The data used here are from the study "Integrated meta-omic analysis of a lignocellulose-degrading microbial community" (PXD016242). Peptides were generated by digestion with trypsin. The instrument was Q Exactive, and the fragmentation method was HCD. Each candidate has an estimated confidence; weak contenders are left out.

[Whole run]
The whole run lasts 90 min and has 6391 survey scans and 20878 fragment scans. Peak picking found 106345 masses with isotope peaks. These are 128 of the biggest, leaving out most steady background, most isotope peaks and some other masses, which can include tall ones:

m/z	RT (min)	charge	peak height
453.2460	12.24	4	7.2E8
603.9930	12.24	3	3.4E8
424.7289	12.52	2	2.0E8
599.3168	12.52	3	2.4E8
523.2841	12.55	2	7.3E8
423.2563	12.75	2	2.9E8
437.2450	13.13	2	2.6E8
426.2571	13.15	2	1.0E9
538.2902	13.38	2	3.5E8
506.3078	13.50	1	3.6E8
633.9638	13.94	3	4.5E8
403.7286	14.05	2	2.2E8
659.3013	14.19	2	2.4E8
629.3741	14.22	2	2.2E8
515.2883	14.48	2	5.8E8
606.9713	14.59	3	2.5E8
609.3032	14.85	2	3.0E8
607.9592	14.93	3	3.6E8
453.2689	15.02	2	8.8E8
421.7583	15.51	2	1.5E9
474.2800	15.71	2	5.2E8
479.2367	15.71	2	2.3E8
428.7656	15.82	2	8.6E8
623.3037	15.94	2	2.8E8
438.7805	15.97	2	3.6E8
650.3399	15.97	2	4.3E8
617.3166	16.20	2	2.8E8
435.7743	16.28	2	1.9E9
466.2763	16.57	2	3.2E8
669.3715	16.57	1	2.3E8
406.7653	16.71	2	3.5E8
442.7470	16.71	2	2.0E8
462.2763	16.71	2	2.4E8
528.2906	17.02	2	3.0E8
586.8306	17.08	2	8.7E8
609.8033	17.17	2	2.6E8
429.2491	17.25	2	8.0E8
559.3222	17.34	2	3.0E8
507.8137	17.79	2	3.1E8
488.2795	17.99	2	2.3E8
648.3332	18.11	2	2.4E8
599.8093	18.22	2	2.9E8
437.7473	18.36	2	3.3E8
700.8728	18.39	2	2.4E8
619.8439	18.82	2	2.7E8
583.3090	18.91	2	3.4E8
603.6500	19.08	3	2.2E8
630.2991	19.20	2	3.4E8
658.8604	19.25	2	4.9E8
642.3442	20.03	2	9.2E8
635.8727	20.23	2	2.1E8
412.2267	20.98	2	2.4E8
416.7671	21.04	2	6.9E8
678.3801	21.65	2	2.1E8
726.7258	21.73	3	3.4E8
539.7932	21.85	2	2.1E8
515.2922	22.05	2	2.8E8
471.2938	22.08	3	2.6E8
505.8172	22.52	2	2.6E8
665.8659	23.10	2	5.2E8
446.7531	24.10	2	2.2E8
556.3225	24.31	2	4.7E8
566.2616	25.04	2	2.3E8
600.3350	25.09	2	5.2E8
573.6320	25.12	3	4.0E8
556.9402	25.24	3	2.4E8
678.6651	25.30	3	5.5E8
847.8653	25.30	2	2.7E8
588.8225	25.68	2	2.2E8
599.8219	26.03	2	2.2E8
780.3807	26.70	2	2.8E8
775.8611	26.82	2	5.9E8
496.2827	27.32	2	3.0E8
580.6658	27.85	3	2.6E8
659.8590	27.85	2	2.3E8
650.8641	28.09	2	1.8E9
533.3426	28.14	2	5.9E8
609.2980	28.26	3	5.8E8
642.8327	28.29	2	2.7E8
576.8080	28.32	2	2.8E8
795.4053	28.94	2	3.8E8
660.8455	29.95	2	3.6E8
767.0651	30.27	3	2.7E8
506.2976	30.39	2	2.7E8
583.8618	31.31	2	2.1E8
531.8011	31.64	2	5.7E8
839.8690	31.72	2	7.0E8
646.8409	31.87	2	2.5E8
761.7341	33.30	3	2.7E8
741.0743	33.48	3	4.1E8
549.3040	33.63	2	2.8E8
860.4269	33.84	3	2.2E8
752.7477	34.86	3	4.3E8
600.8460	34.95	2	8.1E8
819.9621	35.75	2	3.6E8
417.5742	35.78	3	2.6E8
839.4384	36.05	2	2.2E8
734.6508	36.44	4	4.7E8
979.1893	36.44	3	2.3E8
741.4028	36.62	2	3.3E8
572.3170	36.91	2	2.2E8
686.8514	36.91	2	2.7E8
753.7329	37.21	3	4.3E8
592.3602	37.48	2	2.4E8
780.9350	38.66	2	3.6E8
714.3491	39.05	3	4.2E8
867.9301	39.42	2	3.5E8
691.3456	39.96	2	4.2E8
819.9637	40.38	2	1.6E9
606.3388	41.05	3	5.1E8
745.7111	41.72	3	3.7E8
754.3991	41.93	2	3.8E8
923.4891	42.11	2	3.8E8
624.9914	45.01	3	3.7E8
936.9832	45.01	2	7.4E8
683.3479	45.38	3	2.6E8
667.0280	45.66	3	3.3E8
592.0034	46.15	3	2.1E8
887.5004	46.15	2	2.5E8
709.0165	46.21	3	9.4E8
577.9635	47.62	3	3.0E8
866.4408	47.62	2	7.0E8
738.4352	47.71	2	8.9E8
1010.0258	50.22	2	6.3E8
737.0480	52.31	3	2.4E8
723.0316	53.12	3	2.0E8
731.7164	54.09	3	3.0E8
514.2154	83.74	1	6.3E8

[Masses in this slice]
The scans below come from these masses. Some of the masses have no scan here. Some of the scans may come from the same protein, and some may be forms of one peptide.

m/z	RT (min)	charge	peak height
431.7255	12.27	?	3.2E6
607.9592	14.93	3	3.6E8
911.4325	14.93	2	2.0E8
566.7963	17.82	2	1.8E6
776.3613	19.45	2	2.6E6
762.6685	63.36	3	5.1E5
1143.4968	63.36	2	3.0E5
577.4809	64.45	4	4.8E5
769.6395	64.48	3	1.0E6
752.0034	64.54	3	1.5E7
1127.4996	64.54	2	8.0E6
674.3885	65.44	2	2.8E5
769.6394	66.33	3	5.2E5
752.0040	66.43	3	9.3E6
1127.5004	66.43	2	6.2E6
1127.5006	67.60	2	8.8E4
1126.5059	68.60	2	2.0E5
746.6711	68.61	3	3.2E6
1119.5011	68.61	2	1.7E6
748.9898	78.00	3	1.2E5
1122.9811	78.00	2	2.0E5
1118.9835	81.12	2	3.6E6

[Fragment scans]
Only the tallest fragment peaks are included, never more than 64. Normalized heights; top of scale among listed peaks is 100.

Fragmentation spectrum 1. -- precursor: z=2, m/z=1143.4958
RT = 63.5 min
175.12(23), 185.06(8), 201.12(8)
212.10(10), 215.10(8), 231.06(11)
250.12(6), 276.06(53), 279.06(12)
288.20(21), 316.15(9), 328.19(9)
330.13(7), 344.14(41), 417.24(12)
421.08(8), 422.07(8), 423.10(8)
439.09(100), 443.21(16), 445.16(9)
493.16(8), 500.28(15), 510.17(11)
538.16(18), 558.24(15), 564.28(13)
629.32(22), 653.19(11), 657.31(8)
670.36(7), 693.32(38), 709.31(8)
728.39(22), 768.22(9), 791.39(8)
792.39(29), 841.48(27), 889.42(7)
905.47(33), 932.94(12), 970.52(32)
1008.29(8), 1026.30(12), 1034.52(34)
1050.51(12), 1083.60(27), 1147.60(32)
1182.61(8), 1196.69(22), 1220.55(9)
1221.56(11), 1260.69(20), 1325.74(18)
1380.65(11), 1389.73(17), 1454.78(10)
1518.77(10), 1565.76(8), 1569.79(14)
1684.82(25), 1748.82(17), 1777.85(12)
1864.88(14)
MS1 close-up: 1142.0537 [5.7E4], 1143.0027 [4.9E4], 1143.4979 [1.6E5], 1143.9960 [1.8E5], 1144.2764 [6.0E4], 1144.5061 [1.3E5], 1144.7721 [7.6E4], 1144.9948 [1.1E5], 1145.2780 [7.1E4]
Fragment annotation: [(175.12, "y1"), (288.20, "y2"), (417.24, "y3"), (564.28, "y4"), (693.32, "y5"), (792.39, "y6"), (905.47, "y7"), (1034.52, "y8"), (1147.60, "y9"), (1260.69, "y10"), (1389.73, "y11"), (1518.77, "y12"), (1748.82, "y14"), (276.06, "b2"), (439.09, "b3"), (538.16, "b4"), (653.19, "b5"), (768.22, "b6"), (1026.30, "b8"), (500.28, "y4-CH4SO"), (629.32, "y5-CH4SO"), (728.39, "y6-CH4SO"), (841.48, "y7-CH4SO"), (970.52, "y8-CH4SO"), (1083.60, "y9-CH4SO"), (1196.69, "y10-CH4SO"), (1325.74, "y11-CH4SO"), (1454.78, "y12-CH4SO"), (1569.79, "y13-CH4SO"), (1684.82, "y14-CH4SO"), (421.08, "b3-H2O"), (1008.29, "b8-H2O"), (510.17, "a4"), (215.10, "VD internal"), (231.06, "DD internal"), (279.06, "DM[Dioxidation] internal"), (330.13, "VDD internal"), (493.16, "DM[Dioxidation]VD internal")]
Assignment: C[Carbamidomethyl]DM[Dioxidation]VDDEELLELVEM[Oxidation]EIR, high
From: Elongation factor Tu (tuf, A3DJ00, Acetivibrio thermocellus)

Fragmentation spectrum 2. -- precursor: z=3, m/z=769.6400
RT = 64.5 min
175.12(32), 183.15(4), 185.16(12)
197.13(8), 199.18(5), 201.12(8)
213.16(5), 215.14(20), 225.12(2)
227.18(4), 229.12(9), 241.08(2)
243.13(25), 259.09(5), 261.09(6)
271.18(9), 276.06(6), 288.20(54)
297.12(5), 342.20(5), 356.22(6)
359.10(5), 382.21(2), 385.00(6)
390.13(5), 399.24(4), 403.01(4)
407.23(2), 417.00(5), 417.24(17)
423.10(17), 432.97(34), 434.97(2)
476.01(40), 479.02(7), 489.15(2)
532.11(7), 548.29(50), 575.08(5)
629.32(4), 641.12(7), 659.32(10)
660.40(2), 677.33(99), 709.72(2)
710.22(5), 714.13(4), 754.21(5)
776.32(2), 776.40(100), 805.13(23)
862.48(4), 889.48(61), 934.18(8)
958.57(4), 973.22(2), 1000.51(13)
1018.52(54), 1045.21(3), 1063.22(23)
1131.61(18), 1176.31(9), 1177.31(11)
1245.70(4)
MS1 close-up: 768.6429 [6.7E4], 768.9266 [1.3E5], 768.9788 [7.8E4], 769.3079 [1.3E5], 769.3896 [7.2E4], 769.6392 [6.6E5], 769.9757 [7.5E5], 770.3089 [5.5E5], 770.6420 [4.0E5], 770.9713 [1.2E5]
Compared with scan 1, this peptide measures about 20.92 Da heavier. Shared peaks include that scan's y1, y2 and y3.
Fragment annotation: [(175.12, "y1"), (288.20, "y2"), (417.24, "y3"), (548.29, "y4"), (677.33, "y5"), (776.40, "y6"), (889.48, "y7"), (1018.52, "y8"), (1131.61, "y9"), (476.01, "b3"), (575.08, "b4"), (805.13, "b6"), (934.18, "b7"), (1063.22, "b8"), (1176.31, "b9"), (271.18, "y2-NH3"), (399.24, "y3-H2O"), (659.32, "y5-H2O"), (1000.51, "y8-H2O"), (1045.21, "b8-H2O"), (185.16, "LV-CO internal"), (199.18, "LL-CO internal"), (201.12, "VE-CO internal"), (213.16, "LV internal"), (215.14, "EL-CO internal"), (225.12, "EL-H2O internal"), (227.18, "LL internal"), (229.12, "VE internal"), (241.08, "EE-H2O internal"), (243.13, "EL internal"), (259.09, "EE internal"), (261.09, "EM internal"), (342.20, "ELV internal"), (356.22, "ELL internal"), (390.13, "EME internal"), (489.15, "DDEE internal"), (1177.31, "b9 isotope")]
Assignment: C[Carbamidomethyl]DM[Oxidation]VDDEELLELVEMEIR + an iron(III) ion in place of three protons (+52.911 Da) (site open), high
From: Elongation factor Tu (tuf, A3DJ00, Acetivibrio thermocellus)

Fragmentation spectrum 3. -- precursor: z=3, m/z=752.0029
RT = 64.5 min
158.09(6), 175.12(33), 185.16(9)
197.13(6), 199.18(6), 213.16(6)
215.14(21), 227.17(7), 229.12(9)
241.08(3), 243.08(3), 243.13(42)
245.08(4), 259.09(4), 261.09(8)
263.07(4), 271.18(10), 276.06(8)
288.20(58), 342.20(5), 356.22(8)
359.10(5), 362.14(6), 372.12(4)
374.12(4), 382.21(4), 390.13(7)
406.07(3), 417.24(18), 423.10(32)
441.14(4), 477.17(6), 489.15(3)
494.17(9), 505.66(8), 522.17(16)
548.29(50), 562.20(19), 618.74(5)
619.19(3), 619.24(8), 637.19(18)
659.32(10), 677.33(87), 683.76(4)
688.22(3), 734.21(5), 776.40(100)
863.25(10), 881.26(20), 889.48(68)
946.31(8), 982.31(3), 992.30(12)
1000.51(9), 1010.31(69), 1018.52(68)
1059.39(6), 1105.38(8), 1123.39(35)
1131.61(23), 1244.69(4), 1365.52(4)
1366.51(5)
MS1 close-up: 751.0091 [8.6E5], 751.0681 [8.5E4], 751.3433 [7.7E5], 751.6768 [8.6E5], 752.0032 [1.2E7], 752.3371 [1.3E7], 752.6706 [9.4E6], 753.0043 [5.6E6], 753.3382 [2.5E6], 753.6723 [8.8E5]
Relative to scan 1, this peptide measures about 31.99 Da lighter. Shared peaks include scan 1's b2, y1, y2 and y3.
Fragment annotation: [(175.12, "y1"), (288.20, "y2"), (417.24, "y3"), (548.29, "y4"), (677.33, "y5"), (776.40, "y6"), (889.48, "y7"), (1018.52, "y8"), (1131.61, "y9"), (1244.69, "y10"), (276.06, "b2"), (423.10, "b3"), (522.17, "b4"), (637.19, "b5"), (881.26, "b7"), (1010.31, "b8"), (1123.39, "b9"), (1365.52, "b11"), (158.09, "y1-NH3"), (271.18, "y2-NH3"), (659.32, "y5-H2O"), (1000.51, "y8-H2O"), (359.10, "b3-CH4SO"), (619.19, "b5-H2O"), (688.22, "b6-CH4SO"), (734.21, "b6-H2O"), (863.25, "b7-H2O"), (946.31, "b8-CH4SO"), (992.30, "b8-H2O"), (1059.39, "b9-CH4SO"), (1105.38, "b9-H2O"), (494.17, "a4"), (982.31, "a8"), (185.16, "LV-CO internal"), (199.18, "LL-CO internal"), (213.16, "LV internal"), (215.14, "EL-CO internal"), (227.17, "LL internal"), (229.12, "VE internal"), (241.08, "EE-H2O internal"), (243.08, "EM-H2O internal"), (243.13, "EL internal"), (245.08, "DE internal"), (259.09, "EE internal"), (261.09, "EM internal"), (263.07, "DM[Oxidation] internal"), (342.20, "ELV internal"), (356.22, "ELL internal"), (362.14, "DM[Oxidation]V internal"), (372.12, "EME-H2O internal"), (374.12, "DEE internal"), (390.13, "EME internal"), (477.17, "DM[Oxidation]VD internal"), (489.15, "DDEE internal"), (1366.51, "b11 isotope")]
Assignment: C[Carbamidomethyl]DM[Oxidation]VDDEELLELVEMEIR, very high
From: Elongation factor Tu (tuf, A3DJ00, Acetivibrio thermocellus)

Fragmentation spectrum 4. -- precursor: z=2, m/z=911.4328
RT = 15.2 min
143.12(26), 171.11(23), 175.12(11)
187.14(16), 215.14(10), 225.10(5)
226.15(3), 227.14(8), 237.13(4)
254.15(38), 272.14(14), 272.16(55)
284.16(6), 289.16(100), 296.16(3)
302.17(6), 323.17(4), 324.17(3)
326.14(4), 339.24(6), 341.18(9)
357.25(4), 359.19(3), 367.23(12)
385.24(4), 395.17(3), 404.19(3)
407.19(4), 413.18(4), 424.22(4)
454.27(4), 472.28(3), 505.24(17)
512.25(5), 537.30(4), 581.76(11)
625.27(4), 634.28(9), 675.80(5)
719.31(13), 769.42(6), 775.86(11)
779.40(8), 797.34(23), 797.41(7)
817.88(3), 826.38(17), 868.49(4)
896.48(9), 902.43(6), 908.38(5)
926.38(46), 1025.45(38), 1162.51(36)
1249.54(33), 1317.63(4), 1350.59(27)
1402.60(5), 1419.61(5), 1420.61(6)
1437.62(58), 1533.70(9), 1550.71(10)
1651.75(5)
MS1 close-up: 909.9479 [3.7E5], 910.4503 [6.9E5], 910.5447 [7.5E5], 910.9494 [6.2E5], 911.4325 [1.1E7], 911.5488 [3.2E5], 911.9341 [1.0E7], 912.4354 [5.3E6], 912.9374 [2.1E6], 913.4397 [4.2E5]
Fragment annotation: [(175.12, "y1"), (289.16, "y2"), (404.19, "y3"), (505.24, "y4"), (634.28, "y5"), (797.34, "y6"), (926.38, "y7"), (1025.45, "y8"), (1162.51, "y9"), (581.76, "y9 2+"), (1249.54, "y10"), (625.27, "y10 2+"), (1350.59, "y11"), (675.80, "y11 2+"), (1437.62, "y12"), (719.31, "y12 2+"), (1550.71, "y13"), (775.86, "y13 2+"), (1651.75, "y14"), (826.38, "y14 2+"), (171.11, "b2"), (272.16, "b3"), (385.24, "b4"), (472.28, "b5"), (797.41, "b8"), (896.48, "b9"), (1317.63, "b12"), (1533.70, "b14"), (272.14, "y2-NH3"), (908.38, "y7-H2O"), (1419.61, "y12-H2O"), (254.15, "b3-H2O"), (367.23, "b4-H2O"), (454.27, "b5-H2O"), (779.40, "b8-H2O"), (143.12, "a2"), (357.25, "a4"), (769.42, "a8"), (868.49, "a9"), (902.43, "p-H2O 2+"), (187.14, "IT-CO internal"), (215.14, "IT internal"), (225.10, "SH internal"), (237.13, "HV internal"), (284.16, "TIS-H2O internal"), (302.17, "TIS internal"), (324.17, "SHV internal"), (326.14, "TSH internal"), (413.18, "STSH internal"), (1420.61, "y12-H2O isotope")]
Assignment: GITISTSHVEYETDNR, very high
From: Elongation factor Tu (tuf, A3DJ00, Acetivibrio thermocellus)

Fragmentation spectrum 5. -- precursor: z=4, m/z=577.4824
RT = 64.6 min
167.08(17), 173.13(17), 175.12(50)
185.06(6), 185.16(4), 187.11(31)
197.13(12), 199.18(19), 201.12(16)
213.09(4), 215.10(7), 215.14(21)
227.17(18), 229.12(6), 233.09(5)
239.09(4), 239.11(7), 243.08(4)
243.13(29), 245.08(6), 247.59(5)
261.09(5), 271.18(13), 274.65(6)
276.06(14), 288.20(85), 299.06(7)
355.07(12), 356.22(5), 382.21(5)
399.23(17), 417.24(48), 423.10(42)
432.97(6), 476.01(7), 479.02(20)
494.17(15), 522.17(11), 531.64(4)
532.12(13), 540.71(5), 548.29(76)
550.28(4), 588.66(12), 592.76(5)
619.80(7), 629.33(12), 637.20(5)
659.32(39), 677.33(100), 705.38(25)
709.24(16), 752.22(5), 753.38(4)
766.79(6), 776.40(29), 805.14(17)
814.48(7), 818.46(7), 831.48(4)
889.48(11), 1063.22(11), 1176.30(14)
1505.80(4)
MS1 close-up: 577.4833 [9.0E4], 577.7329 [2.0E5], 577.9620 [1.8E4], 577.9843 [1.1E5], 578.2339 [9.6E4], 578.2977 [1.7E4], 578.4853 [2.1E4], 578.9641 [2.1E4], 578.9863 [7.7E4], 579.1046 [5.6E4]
Same neutral mass as scan 2, in a different charge state and at about the same time. A modification may sit on another residue here, which would move the fragments between the two sites. The peaks in common include scan 2's b9, y1, y2, y3, y4, y5, y6 and y7.
Fragment annotation: [(175.12, "y1"), (288.20, "y2"), (417.24, "y3"), (548.29, "y4"), (274.65, "y4 2+"), (677.33, "y5"), (776.40, "y6"), (889.48, "y7"), (276.06, "b2"), (423.10, "b3"), (522.17, "b4"), (637.20, "b5"), (805.14, "b6"), (1063.22, "b8"), (1176.30, "b9"), (271.18, "y2-NH3"), (399.23, "y3-H2O"), (659.32, "y5-H2O"), (494.17, "a4"), (187.11, "VD-CO internal"), (199.18, "LL-CO internal"), (201.12, "VE-CO internal"), (215.10, "VD internal"), (215.14, "EL-CO internal"), (227.17, "LL internal"), (229.12, "VE internal"), (233.09, "EM-CO internal"), (243.08, "EM-H2O internal"), (243.13, "EL internal"), (261.09, "EM internal"), (356.22, "ELL internal")]
Assignment: C[Carbamidomethyl]DM[Oxidation]VDDEELLELVEMEIR plus an iron(III) ion in place of three protons (+52.911 Da), site not determined, high
From: Elongation factor Tu (tuf, A3DJ00, Acetivibrio thermocellus)

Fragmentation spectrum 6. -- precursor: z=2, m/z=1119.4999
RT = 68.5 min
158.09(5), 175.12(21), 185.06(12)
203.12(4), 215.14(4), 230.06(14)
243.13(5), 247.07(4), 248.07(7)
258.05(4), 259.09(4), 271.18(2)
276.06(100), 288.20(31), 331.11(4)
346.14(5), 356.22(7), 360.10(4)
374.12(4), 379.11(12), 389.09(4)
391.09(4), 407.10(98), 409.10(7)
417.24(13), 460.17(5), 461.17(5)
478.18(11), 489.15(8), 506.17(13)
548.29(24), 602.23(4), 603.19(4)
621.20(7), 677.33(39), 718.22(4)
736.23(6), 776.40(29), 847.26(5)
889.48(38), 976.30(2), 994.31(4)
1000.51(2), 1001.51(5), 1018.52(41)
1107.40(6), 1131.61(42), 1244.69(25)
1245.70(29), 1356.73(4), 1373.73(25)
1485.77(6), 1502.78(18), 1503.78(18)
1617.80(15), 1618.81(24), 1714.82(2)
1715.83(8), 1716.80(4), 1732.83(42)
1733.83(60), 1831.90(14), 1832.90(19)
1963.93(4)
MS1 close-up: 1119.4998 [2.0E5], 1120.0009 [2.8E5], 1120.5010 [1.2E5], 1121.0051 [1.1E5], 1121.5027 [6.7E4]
Against scan 3, the neutral mass is about 16.00 Da lighter. The peaks in common include scan 3's y3, y4, y5, y6, y7, y8, y9 and y10. Moved by the same mass: scan 3's b3 to 407.10, b4 to 506.17, b5 to 621.20, b8 to 994.31, b9 to 1107.40.
Fragment annotation: [(175.12, "y1"), (288.20, "y2"), (417.24, "y3"), (548.29, "y4"), (677.33, "y5"), (776.40, "y6"), (889.48, "y7"), (1018.52, "y8"), (1131.61, "y9"), (1244.69, "y10"), (1373.73, "y11"), (1502.78, "y12"), (1617.80, "y13"), (1732.83, "y14"), (1831.90, "y15"), (276.06, "b2"), (407.10, "b3"), (506.17, "b4"), (621.20, "b5"), (736.23, "b6"), (994.31, "b8"), (1107.40, "b9"), (158.09, "y1-NH3"), (271.18, "y2-NH3"), (1000.51, "y8-H2O"), (1714.82, "y14-H2O"), (258.05, "b2-H2O"), (389.09, "b3-H2O"), (603.19, "b5-H2O"), (718.22, "b6-H2O"), (847.26, "b7-H2O"), (976.30, "b8-H2O"), (248.07, "a2"), (379.11, "a3"), (478.18, "a4"), (215.14, "EL-CO internal"), (243.13, "EL internal"), (247.07, "DM internal"), (259.09, "EE internal"), (346.14, "DMV internal"), (356.22, "ELL internal"), (360.10, "DDE internal"), (374.12, "DEE internal"), (461.17, "DMVD internal"), (489.15, "DDEE internal"), (1245.70, "y10 isotope"), (1503.78, "y12 isotope"), (1618.81, "y13 isotope"), (1733.83, "y14 isotope"), (1832.90, "y15 isotope")]
Assignment: C[Carbamidomethyl]DMVDDEELLELVEMEIR, very high
From: Elongation factor Tu (tuf, A3DJ00, Acetivibrio thermocellus)

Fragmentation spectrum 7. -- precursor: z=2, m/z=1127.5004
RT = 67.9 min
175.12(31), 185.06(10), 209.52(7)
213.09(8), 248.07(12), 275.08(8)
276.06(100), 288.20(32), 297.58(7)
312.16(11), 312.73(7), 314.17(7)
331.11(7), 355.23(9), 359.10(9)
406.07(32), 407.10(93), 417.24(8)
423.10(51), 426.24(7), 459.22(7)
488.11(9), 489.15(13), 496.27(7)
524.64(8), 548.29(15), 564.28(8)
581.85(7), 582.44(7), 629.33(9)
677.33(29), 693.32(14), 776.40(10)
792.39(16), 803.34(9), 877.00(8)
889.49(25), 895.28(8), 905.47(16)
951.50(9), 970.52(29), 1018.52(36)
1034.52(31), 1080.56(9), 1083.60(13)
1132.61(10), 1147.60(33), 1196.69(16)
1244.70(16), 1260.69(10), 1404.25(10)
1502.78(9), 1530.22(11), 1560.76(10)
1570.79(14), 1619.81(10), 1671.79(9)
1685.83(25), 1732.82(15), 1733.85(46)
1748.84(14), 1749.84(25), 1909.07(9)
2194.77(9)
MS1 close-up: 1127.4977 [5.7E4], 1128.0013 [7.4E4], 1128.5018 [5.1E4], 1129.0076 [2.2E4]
Same neutral mass as scan 3, at another charge, but 3 min later. A modification may sit on another residue here, which would move the fragments between the two sites. Shared peaks include scan 3's b2, y1, y2 and y3.
Fragment annotation: [(175.12, "y1"), (288.20, "y2"), (417.24, "y3"), (564.28, "y4"), (693.32, "y5"), (792.39, "y6"), (905.47, "y7"), (1034.52, "y8"), (1147.60, "y9"), (1260.69, "y10"), (1748.84, "y14"), (276.06, "b2"), (407.10, "b3"), (970.52, "y8-CH4SO"), (1083.60, "y9-CH4SO"), (1196.69, "y10-CH4SO"), (248.07, "a2"), (489.15, "DDEE internal"), (1749.84, "y14 isotope")]
Assignment: C[Carbamidomethyl]DMVDDEELLELVEM[Oxidation]EIR, moderate or C[Carbamidomethyl]DM[Oxidation]VDDEELLELVEMEIR, very low
Localization is not certain.
From: Elongation factor Tu (tuf, A3DJ00, Acetivibrio thermocellus)

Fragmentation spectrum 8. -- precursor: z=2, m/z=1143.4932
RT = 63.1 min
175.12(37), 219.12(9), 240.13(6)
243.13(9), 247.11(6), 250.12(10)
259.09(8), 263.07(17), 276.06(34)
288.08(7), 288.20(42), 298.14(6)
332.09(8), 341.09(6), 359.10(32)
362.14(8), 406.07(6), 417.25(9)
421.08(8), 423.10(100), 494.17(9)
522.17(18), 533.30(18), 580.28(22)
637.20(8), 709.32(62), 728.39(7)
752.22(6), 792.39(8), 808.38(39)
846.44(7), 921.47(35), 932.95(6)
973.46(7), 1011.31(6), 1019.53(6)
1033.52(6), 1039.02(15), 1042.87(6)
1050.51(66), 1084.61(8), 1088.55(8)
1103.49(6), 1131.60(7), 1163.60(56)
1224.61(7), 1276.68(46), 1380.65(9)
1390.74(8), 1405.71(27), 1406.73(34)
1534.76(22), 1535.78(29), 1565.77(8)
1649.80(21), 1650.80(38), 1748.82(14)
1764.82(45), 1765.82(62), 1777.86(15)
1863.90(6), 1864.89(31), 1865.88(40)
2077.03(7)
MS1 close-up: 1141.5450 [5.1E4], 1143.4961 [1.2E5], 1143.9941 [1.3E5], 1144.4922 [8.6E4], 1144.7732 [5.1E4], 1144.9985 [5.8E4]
The same precursor as scan 1 and at about the same time. A modification may sit on another residue here, which would move the fragments between the two sites. The peaks in common include that scan's b2, y1, y2 and y3.
Fragment annotation: [(175.12, "y1"), (288.20, "y2"), (417.25, "y3"), (580.28, "y4"), (709.32, "y5"), (808.38, "y6"), (921.47, "y7"), (1050.51, "y8"), (1163.60, "y9"), (1276.68, "y10"), (1405.71, "y11"), (1534.76, "y12"), (1649.80, "y13"), (1764.82, "y14"), (1863.90, "y15"), (276.06, "b2"), (423.10, "b3"), (522.17, "b4"), (637.20, "b5"), (752.22, "b6"), (359.10, "b3-CH4SO"), (494.17, "a4"), (219.12, "M[Oxidation]V-CO internal"), (243.13, "EL internal"), (247.11, "M[Oxidation]V internal"), (259.09, "EE internal"), (263.07, "DM[Oxidation] internal"), (362.14, "DM[Oxidation]V internal"), (1406.73, "y11 isotope"), (1650.80, "y13 isotope"), (1765.82, "y14 isotope")]
Assignment: C[Carbamidomethyl]DM[Oxidation]VDDEELLELVEM[Dioxidation]EIR, high
From: Elongation factor Tu (tuf, A3DJ00, Acetivibrio thermocellus)

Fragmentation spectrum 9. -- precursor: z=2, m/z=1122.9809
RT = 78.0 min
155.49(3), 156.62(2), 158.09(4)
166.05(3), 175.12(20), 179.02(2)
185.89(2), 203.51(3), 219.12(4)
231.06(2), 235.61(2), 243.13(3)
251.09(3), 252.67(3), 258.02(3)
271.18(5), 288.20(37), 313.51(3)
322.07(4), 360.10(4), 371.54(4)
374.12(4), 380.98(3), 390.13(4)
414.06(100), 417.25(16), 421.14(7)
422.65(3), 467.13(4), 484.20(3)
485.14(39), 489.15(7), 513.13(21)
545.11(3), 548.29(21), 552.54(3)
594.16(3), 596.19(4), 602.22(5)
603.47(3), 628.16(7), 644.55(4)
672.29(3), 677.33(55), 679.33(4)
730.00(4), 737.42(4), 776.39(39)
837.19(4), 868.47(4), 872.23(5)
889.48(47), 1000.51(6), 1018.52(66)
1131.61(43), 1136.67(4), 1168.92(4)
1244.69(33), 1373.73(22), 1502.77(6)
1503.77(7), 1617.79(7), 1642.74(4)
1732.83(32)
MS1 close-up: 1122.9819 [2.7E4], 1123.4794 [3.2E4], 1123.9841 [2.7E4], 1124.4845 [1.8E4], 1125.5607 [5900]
Relative to scan 3, this peptide measures about 9.04 Da lighter. Recurring here: scan 3's y3, y4, y5, y6, y7, y8, y9 and y10. Shifted by that mass: scan 3's b3 to 414.06, b4 to 513.13, b5 to 628.16, b7 to 872.23.
Fragment annotation: [(175.12, "y1"), (288.20, "y2"), (417.25, "y3"), (548.29, "y4"), (677.33, "y5"), (776.39, "y6"), (889.48, "y7"), (1018.52, "y8"), (1131.61, "y9"), (1244.69, "y10"), (1373.73, "y11"), (1502.77, "y12"), (1617.79, "y13"), (1732.83, "y14"), (414.06, "b3"), (513.13, "b4"), (628.16, "b5"), (872.23, "b7"), (158.09, "y1-NH3"), (271.18, "y2-NH3"), (1000.51, "y8-H2O"), (485.14, "a4"), (231.06, "DD internal"), (243.13, "EL internal"), (360.10, "DDE internal"), (374.12, "DEE internal"), (390.13, "EME internal"), (489.15, "DDEE internal"), (1503.77, "y12 isotope")]
Assignment: C[Trioxidation]DM[Oxidation]VDDEELLELVEMEIR, high
From: Elongation factor Tu (tuf, A3DJ00, Acetivibrio thermocellus)

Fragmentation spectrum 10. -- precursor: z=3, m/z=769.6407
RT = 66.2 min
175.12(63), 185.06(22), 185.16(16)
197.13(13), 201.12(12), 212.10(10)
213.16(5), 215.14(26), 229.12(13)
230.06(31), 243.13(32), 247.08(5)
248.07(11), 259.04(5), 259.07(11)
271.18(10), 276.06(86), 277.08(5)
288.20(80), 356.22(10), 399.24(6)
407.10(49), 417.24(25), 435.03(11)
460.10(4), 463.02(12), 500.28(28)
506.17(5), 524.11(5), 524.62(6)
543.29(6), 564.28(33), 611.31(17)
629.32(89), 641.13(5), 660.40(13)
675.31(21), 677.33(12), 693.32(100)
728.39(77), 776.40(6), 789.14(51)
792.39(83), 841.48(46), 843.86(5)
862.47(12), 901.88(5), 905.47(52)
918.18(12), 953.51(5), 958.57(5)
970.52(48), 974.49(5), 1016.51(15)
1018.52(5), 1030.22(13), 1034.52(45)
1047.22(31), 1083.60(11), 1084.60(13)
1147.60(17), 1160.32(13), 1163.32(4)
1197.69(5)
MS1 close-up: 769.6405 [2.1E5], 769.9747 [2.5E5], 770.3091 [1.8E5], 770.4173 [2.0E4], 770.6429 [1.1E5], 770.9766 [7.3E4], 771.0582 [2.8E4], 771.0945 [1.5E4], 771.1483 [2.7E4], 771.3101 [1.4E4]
Same neutral mass as scan 5, in a different charge state, but 2 min later. A modification may sit on another residue here, which would move the fragments between the two sites. The peaks in common include that scan's b2, y1, y2 and y3.
Fragment annotation: [(175.12, "y1"), (288.20, "y2"), (417.24, "y3"), (564.28, "y4"), (693.32, "y5"), (792.39, "y6"), (905.47, "y7"), (1034.52, "y8"), (1147.60, "y9"), (843.86, "y13 2+"), (276.06, "b2"), (407.10, "b3"), (506.17, "b4"), (789.14, "b6"), (918.18, "b7"), (1047.22, "b8"), (1160.32, "b9"), (271.18, "y2-NH3"), (399.24, "y3-H2O"), (500.28, "y4-CH4SO"), (629.32, "y5-CH4SO"), (675.31, "y5-H2O"), (728.39, "y6-CH4SO"), (841.48, "y7-CH4SO"), (970.52, "y8-CH4SO"), (1016.51, "y8-H2O"), (1083.60, "y9-CH4SO"), (248.07, "a2"), (185.16, "LV-CO internal"), (201.12, "VE-CO internal"), (213.16, "LV internal"), (215.14, "EL-CO internal"), (229.12, "VE internal"), (243.13, "EL internal"), (247.08, "DM internal"), (259.07, "EM[Oxidation]-H2O internal"), (277.08, "EM[Oxidation] internal"), (356.22, "ELL internal"), (1084.60, "y9-CH4SO isotope")]
Assignment: C[Carbamidomethyl]DMVDDEELLELVEM[Oxidation]EIR, carrying an iron(III) ion in place of three protons (+52.911 Da) at an undetermined site, high
From: Elongation factor Tu (tuf, A3DJ00, Acetivibrio thermocellus)

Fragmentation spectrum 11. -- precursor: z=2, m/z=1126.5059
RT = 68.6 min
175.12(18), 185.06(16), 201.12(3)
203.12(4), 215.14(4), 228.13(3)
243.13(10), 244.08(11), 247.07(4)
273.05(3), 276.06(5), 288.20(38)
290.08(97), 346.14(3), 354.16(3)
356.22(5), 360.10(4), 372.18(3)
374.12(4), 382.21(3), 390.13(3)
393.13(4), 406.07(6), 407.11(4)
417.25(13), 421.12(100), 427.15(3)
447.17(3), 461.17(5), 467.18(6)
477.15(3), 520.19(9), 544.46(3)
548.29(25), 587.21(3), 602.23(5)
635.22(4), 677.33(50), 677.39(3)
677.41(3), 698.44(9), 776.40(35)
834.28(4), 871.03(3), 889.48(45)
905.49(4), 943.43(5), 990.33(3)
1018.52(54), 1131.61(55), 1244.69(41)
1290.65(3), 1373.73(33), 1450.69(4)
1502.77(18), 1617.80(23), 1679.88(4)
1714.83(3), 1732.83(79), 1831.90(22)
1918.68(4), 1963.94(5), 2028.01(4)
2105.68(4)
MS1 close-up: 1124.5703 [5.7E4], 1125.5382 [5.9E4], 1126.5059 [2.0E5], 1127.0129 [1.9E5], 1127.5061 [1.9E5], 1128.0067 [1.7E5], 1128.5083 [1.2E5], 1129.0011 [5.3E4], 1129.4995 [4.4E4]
Fragment annotation: -
Assignment: no confident match

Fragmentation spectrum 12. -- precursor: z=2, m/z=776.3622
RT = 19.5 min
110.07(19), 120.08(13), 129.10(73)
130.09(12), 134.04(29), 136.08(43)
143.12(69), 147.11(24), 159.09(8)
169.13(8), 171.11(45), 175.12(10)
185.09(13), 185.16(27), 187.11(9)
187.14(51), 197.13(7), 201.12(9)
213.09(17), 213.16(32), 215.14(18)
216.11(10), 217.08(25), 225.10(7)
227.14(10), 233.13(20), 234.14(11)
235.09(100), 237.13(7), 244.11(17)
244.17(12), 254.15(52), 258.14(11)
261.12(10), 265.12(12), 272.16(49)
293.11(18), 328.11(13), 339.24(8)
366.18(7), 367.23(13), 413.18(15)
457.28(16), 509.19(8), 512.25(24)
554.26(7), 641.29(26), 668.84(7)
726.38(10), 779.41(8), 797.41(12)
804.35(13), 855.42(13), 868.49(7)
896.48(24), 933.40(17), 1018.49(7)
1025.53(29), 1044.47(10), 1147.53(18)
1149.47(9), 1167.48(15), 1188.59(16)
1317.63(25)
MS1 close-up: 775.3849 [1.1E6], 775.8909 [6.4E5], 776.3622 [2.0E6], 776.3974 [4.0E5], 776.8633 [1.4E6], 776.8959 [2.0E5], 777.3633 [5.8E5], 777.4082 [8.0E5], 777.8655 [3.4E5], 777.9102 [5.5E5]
Against scan 4, the neutral mass is about 270.14 Da lighter. The peaks in common include scan 4's b2, b3, b8, b9 and b12. Moved by the same mass: that scan's y3 to 134.04 (y1 here), y4 to 235.09 (y2 here), y12 to 1167.48 (y10 here).
Fragment annotation: [(134.04, "y1"), (235.09, "y2"), (1167.48, "y10"), (171.11, "b2"), (272.16, "b3"), (797.41, "b8"), (896.48, "b9"), (1025.53, "b10"), (1188.59, "b11"), (1317.63, "b12"), (217.08, "y2-H2O"), (509.19, "y4-H2O"), (1149.47, "y10-H2O"), (254.15, "b3-H2O"), (367.23, "b4-H2O"), (779.41, "b8-H2O"), (143.12, "a2"), (244.17, "a3"), (868.49, "a9"), (187.14, "IT-CO internal"), (197.13, "IT-H2O internal"), (201.12, "IS internal"), (215.14, "IT internal"), (225.10, "SH internal"), (237.13, "HV internal"), (265.12, "EY-CO internal"), (293.11, "EY internal"), (366.18, "HVE internal"), (413.18, "STSH internal"), (110.07, "immonium H"), (136.08, "immonium Y")]
Assignment: GITISTSHVEYETD, very high
From: Elongation factor Tu (tuf, A3DJ00, Acetivibrio thermocellus)

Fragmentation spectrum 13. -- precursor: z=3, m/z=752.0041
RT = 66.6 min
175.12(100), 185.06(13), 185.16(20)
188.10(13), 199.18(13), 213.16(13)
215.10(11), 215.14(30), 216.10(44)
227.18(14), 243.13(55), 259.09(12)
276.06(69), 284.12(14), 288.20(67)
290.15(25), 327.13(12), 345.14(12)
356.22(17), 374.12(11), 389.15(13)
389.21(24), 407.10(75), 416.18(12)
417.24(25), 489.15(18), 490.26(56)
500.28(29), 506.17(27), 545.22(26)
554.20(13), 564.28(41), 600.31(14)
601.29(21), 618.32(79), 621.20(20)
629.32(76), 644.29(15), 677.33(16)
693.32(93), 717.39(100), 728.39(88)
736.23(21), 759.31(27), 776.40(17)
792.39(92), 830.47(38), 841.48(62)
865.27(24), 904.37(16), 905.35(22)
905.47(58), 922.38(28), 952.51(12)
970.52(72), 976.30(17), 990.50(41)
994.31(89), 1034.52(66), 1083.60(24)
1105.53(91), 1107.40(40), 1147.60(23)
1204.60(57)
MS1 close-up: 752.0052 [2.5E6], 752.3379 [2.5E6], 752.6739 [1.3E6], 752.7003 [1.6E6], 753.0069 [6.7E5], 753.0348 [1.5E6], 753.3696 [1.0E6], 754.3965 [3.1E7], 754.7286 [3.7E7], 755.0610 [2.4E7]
The same precursor as scan 3, but 2 min later. A modification may sit on another residue here, which would move the fragments between the two sites. Shared peaks include that scan's b2, y1, y2 and y3.
Fragment annotation: [(175.12, "y1"), (288.20, "y2"), (417.24, "y3"), (564.28, "y4"), (693.32, "y5"), (792.39, "y6"), (905.47, "y7"), (1034.52, "y8"), (1147.60, "y9"), (276.06, "b2"), (407.10, "b3"), (506.17, "b4"), (621.20, "b5"), (736.23, "b6"), (865.27, "b7"), (994.31, "b8"), (1107.40, "b9"), (500.28, "y4-CH4SO"), (629.32, "y5-CH4SO"), (728.39, "y6-CH4SO"), (841.48, "y7-CH4SO"), (970.52, "y8-CH4SO"), (1083.60, "y9-CH4SO"), (976.30, "b8-H2O"), (356.22, "ELL internal"), (374.12, "DEE internal"), (489.15, "DDEE internal")]
Assignment: C[Carbamidomethyl]DMVDDEELLELVEM[Oxidation]EIR, very high
From: Elongation factor Tu (tuf, A3DJ00, Acetivibrio thermocellus)

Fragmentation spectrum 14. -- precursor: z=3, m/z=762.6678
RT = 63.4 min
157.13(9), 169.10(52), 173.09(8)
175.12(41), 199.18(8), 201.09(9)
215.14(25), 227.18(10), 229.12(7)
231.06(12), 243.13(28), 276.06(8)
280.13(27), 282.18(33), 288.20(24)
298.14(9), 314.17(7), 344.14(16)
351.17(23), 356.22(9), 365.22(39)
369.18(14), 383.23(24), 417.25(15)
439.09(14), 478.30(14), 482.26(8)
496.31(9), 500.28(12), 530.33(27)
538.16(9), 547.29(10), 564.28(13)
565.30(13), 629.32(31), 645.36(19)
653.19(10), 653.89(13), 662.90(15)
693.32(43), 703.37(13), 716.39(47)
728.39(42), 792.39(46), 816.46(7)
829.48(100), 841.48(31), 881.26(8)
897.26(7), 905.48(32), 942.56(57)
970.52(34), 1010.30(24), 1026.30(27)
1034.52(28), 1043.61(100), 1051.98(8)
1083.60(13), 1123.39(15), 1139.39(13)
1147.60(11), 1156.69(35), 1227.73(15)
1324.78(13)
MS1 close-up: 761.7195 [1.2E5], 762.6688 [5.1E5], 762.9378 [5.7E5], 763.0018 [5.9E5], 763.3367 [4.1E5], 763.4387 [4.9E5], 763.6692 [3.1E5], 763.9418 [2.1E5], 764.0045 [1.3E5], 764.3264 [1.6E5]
The same neutral mass as scan 1, in a different charge state and at about the same time. The peaks in common include scan 1's y2, y3, y4, y5, y6, y7, y8 and y9.
Fragment annotation: [(175.12, "y1"), (288.20, "y2"), (417.25, "y3"), (564.28, "y4"), (693.32, "y5"), (792.39, "y6"), (905.48, "y7"), (1034.52, "y8"), (1147.60, "y9"), (276.06, "b2"), (439.09, "b3"), (538.16, "b4"), (653.19, "b5"), (897.26, "b7"), (1026.30, "b8"), (1139.39, "b9"), (500.28, "y4-CH4SO"), (629.32, "y5-CH4SO"), (728.39, "y6-CH4SO"), (841.48, "y7-CH4SO"), (970.52, "y8-CH4SO"), (1083.60, "y9-CH4SO"), (565.30, "y9-H2O 2+"), (356.22, "ELL internal")]
Assignment: C[Carbamidomethyl]DM[Dioxidation]VDDEELLELVEM[Oxidation]EIR, high
From: Elongation factor Tu (tuf, A3DJ00, Acetivibrio thermocellus)

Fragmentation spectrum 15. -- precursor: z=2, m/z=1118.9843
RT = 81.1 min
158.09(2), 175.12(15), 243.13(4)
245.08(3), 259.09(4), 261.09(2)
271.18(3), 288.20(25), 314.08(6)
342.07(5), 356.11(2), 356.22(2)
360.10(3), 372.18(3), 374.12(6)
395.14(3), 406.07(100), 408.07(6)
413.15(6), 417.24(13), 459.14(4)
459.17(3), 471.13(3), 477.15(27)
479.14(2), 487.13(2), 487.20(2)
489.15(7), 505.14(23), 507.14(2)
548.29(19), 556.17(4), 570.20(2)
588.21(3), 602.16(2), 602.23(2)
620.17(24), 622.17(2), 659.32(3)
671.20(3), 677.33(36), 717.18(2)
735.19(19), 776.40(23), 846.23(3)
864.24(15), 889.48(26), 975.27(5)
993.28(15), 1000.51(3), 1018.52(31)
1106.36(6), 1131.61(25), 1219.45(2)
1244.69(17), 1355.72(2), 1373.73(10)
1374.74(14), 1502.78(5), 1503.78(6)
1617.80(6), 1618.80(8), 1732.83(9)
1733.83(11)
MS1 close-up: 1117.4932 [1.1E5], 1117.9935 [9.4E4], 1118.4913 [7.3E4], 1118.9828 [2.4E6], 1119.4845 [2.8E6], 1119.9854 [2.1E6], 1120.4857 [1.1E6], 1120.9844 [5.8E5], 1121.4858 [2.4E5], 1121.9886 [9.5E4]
Relative to scan 3, the neutral mass is about 17.03 Da lighter. Shared peaks include scan 3's y3, y4, y5, y6, y7, y8, y9 and y10. Shifted by that mass: scan 3's b3 to 406.07, b4 to 505.14, b5 to 620.17, b7 to 864.24, b8 to 993.28.
Fragment annotation: [(175.12, "y1"), (288.20, "y2"), (417.24, "y3"), (548.29, "y4"), (677.33, "y5"), (776.40, "y6"), (889.48, "y7"), (1018.52, "y8"), (1131.61, "y9"), (1244.69, "y10"), (1373.73, "y11"), (1502.78, "y12"), (1617.80, "y13"), (1732.83, "y14"), (406.07, "b3"), (505.14, "b4"), (620.17, "b5"), (735.19, "b6"), (864.24, "b7"), (993.28, "b8"), (1106.36, "b9"), (1219.45, "b10"), (158.09, "y1-NH3"), (271.18, "y2-NH3"), (659.32, "y5-H2O"), (1000.51, "y8-H2O"), (1355.72, "y11-H2O"), (342.07, "b3-CH4SO"), (487.13, "b4-H2O"), (556.17, "b5-CH4SO"), (602.16, "b5-H2O"), (671.20, "b6-CH4SO"), (717.18, "b6-H2O"), (846.23, "b7-H2O"), (975.27, "b8-H2O"), (477.15, "a4"), (243.13, "EL internal"), (245.08, "DE internal"), (259.09, "EE internal"), (261.09, "EM internal"), (356.11, "DEE-H2O internal"), (356.22, "ELL internal"), (360.10, "DDE internal"), (372.18, "EEL internal"), (374.12, "DEE internal"), (459.17, "VDDE internal"), (487.20, "DEEL internal"), (489.15, "DDEE internal"), (1374.74, "y11 isotope"), (1503.78, "y12 isotope"), (1618.80, "y13 isotope"), (1733.83, "y14 isotope")]
Assignment: C[Pyro-carbamidomethyl]DM[Oxidation]VDDEELLELVEMEIR, moderate
From: Elongation factor Tu (tuf, A3DJ00, Acetivibrio thermocellus), if the peptide is right

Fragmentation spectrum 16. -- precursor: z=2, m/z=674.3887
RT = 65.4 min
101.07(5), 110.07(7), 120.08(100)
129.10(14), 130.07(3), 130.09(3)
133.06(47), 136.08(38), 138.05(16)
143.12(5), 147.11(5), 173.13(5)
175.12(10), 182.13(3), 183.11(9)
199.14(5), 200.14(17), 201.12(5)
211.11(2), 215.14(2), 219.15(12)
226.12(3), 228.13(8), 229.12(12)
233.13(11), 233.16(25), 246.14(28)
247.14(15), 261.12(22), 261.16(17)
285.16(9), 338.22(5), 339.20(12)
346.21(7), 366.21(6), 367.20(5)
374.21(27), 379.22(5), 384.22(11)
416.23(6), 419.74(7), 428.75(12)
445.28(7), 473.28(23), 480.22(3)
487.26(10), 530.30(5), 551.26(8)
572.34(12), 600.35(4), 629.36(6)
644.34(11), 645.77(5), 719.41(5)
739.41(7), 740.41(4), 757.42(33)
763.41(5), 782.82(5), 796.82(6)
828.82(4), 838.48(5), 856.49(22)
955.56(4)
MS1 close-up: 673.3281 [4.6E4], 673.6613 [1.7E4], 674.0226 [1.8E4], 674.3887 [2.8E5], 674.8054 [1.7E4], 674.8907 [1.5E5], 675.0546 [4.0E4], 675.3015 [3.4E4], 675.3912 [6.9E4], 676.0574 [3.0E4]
Fragment annotation: [(133.06, "y1"), (246.14, "y2"), (228.13, "b2"), (285.16, "b3"), (384.22, "b4"), (644.34, "b6"), (757.42, "b7"), (856.49, "b8"), (955.56, "b9"), (229.12, "y2-NH3"), (211.11, "b2-NH3"), (366.21, "b4-H2O"), (367.20, "b4-NH3"), (739.41, "b7-H2O"), (838.48, "b8-H2O"), (101.07, "a1"), (200.14, "a2"), (199.14, "VV internal"), (219.15, "VF-CO internal"), (233.13, "PY-CO internal"), (233.16, "FL-CO internal"), (247.14, "VF internal"), (261.12, "PY internal"), (261.16, "FL internal"), (346.21, "VVF internal"), (374.21, "PYI internal"), (473.28, "VPYI internal"), (572.34, "PYIVV internal"), (719.41, "PYIVVF internal"), (120.08, "immonium F"), (136.08, "immonium Y")]
Assignment: QVGVPYIVVFLN, very high
From: Elongation factor Tu (tuf, A3DJ00, Acetivibrio thermocellus)

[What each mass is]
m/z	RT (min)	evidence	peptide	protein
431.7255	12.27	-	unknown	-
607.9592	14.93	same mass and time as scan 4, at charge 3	GITISTSHVEYETDNR	tuf
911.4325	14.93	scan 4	GITISTSHVEYETDNR	tuf
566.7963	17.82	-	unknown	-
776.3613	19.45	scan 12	GITISTSHVEYETD	tuf
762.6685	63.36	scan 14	C[Carbamidomethyl]DM[Dioxidation]VDDEELLELVEM[Oxidation]EIR	tuf
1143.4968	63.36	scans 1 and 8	C[Carbamidomethyl]DM[Dioxidation]VDDEELLELVEM[Oxidation]EIR	tuf
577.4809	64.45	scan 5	C[Carbamidomethyl]DM[Oxidation]VDDEELLELVEMEIR with an iron(III) ion in place of three protons (+52.911 Da) (unlocalised)	tuf
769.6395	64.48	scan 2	C[Carbamidomethyl]DM[Oxidation]VDDEELLELVEMEIR with an iron(III) ion in place of three protons (+52.911 Da) (unlocalised)	tuf
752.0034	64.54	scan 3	C[Carbamidomethyl]DM[Oxidation]VDDEELLELVEMEIR	tuf
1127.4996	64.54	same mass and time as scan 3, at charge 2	C[Carbamidomethyl]DM[Oxidation]VDDEELLELVEMEIR	tuf
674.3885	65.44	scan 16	QVGVPYIVVFLN	tuf
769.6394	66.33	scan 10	C[Carbamidomethyl]DMVDDEELLELVEM[Oxidation]EIR plus an iron(III) ion in place of three protons (+52.911 Da), site not determined	tuf
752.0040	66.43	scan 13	C[Carbamidomethyl]DMVDDEELLELVEM[Oxidation]EIR	tuf
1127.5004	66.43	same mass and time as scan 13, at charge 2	C[Carbamidomethyl]DMVDDEELLELVEM[Oxidation]EIR	tuf
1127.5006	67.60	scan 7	C[Carbamidomethyl]DMVDDEELLELVEM[Oxidation]EIR (site uncertain)	tuf
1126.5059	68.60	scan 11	unknown	-
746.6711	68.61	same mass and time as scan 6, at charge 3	C[Carbamidomethyl]DMVDDEELLELVEMEIR	tuf
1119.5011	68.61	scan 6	C[Carbamidomethyl]DMVDDEELLELVEMEIR	tuf
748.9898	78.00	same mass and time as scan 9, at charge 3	C[Trioxidation]DM[Oxidation]VDDEELLELVEMEIR	tuf
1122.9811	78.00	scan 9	C[Trioxidation]DM[Oxidation]VDDEELLELVEMEIR	tuf
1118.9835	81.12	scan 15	C[Pyro-carbamidomethyl]DM[Oxidation]VDDEELLELVEMEIR (uncertain)	tuf, if the peptide is right

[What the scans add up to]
- Scans 1, 2, 3, 4, 5, 6, 7, 8, 9, 10, 12, 13, 14 and 16: 4 peptides of Elongation factor Tu (tuf, A3DJ00, Acetivibrio thermocellus). These scans cover residues 60-75, 125-136 and 138-155 of its 400 residues. Scan 15 may belong here too.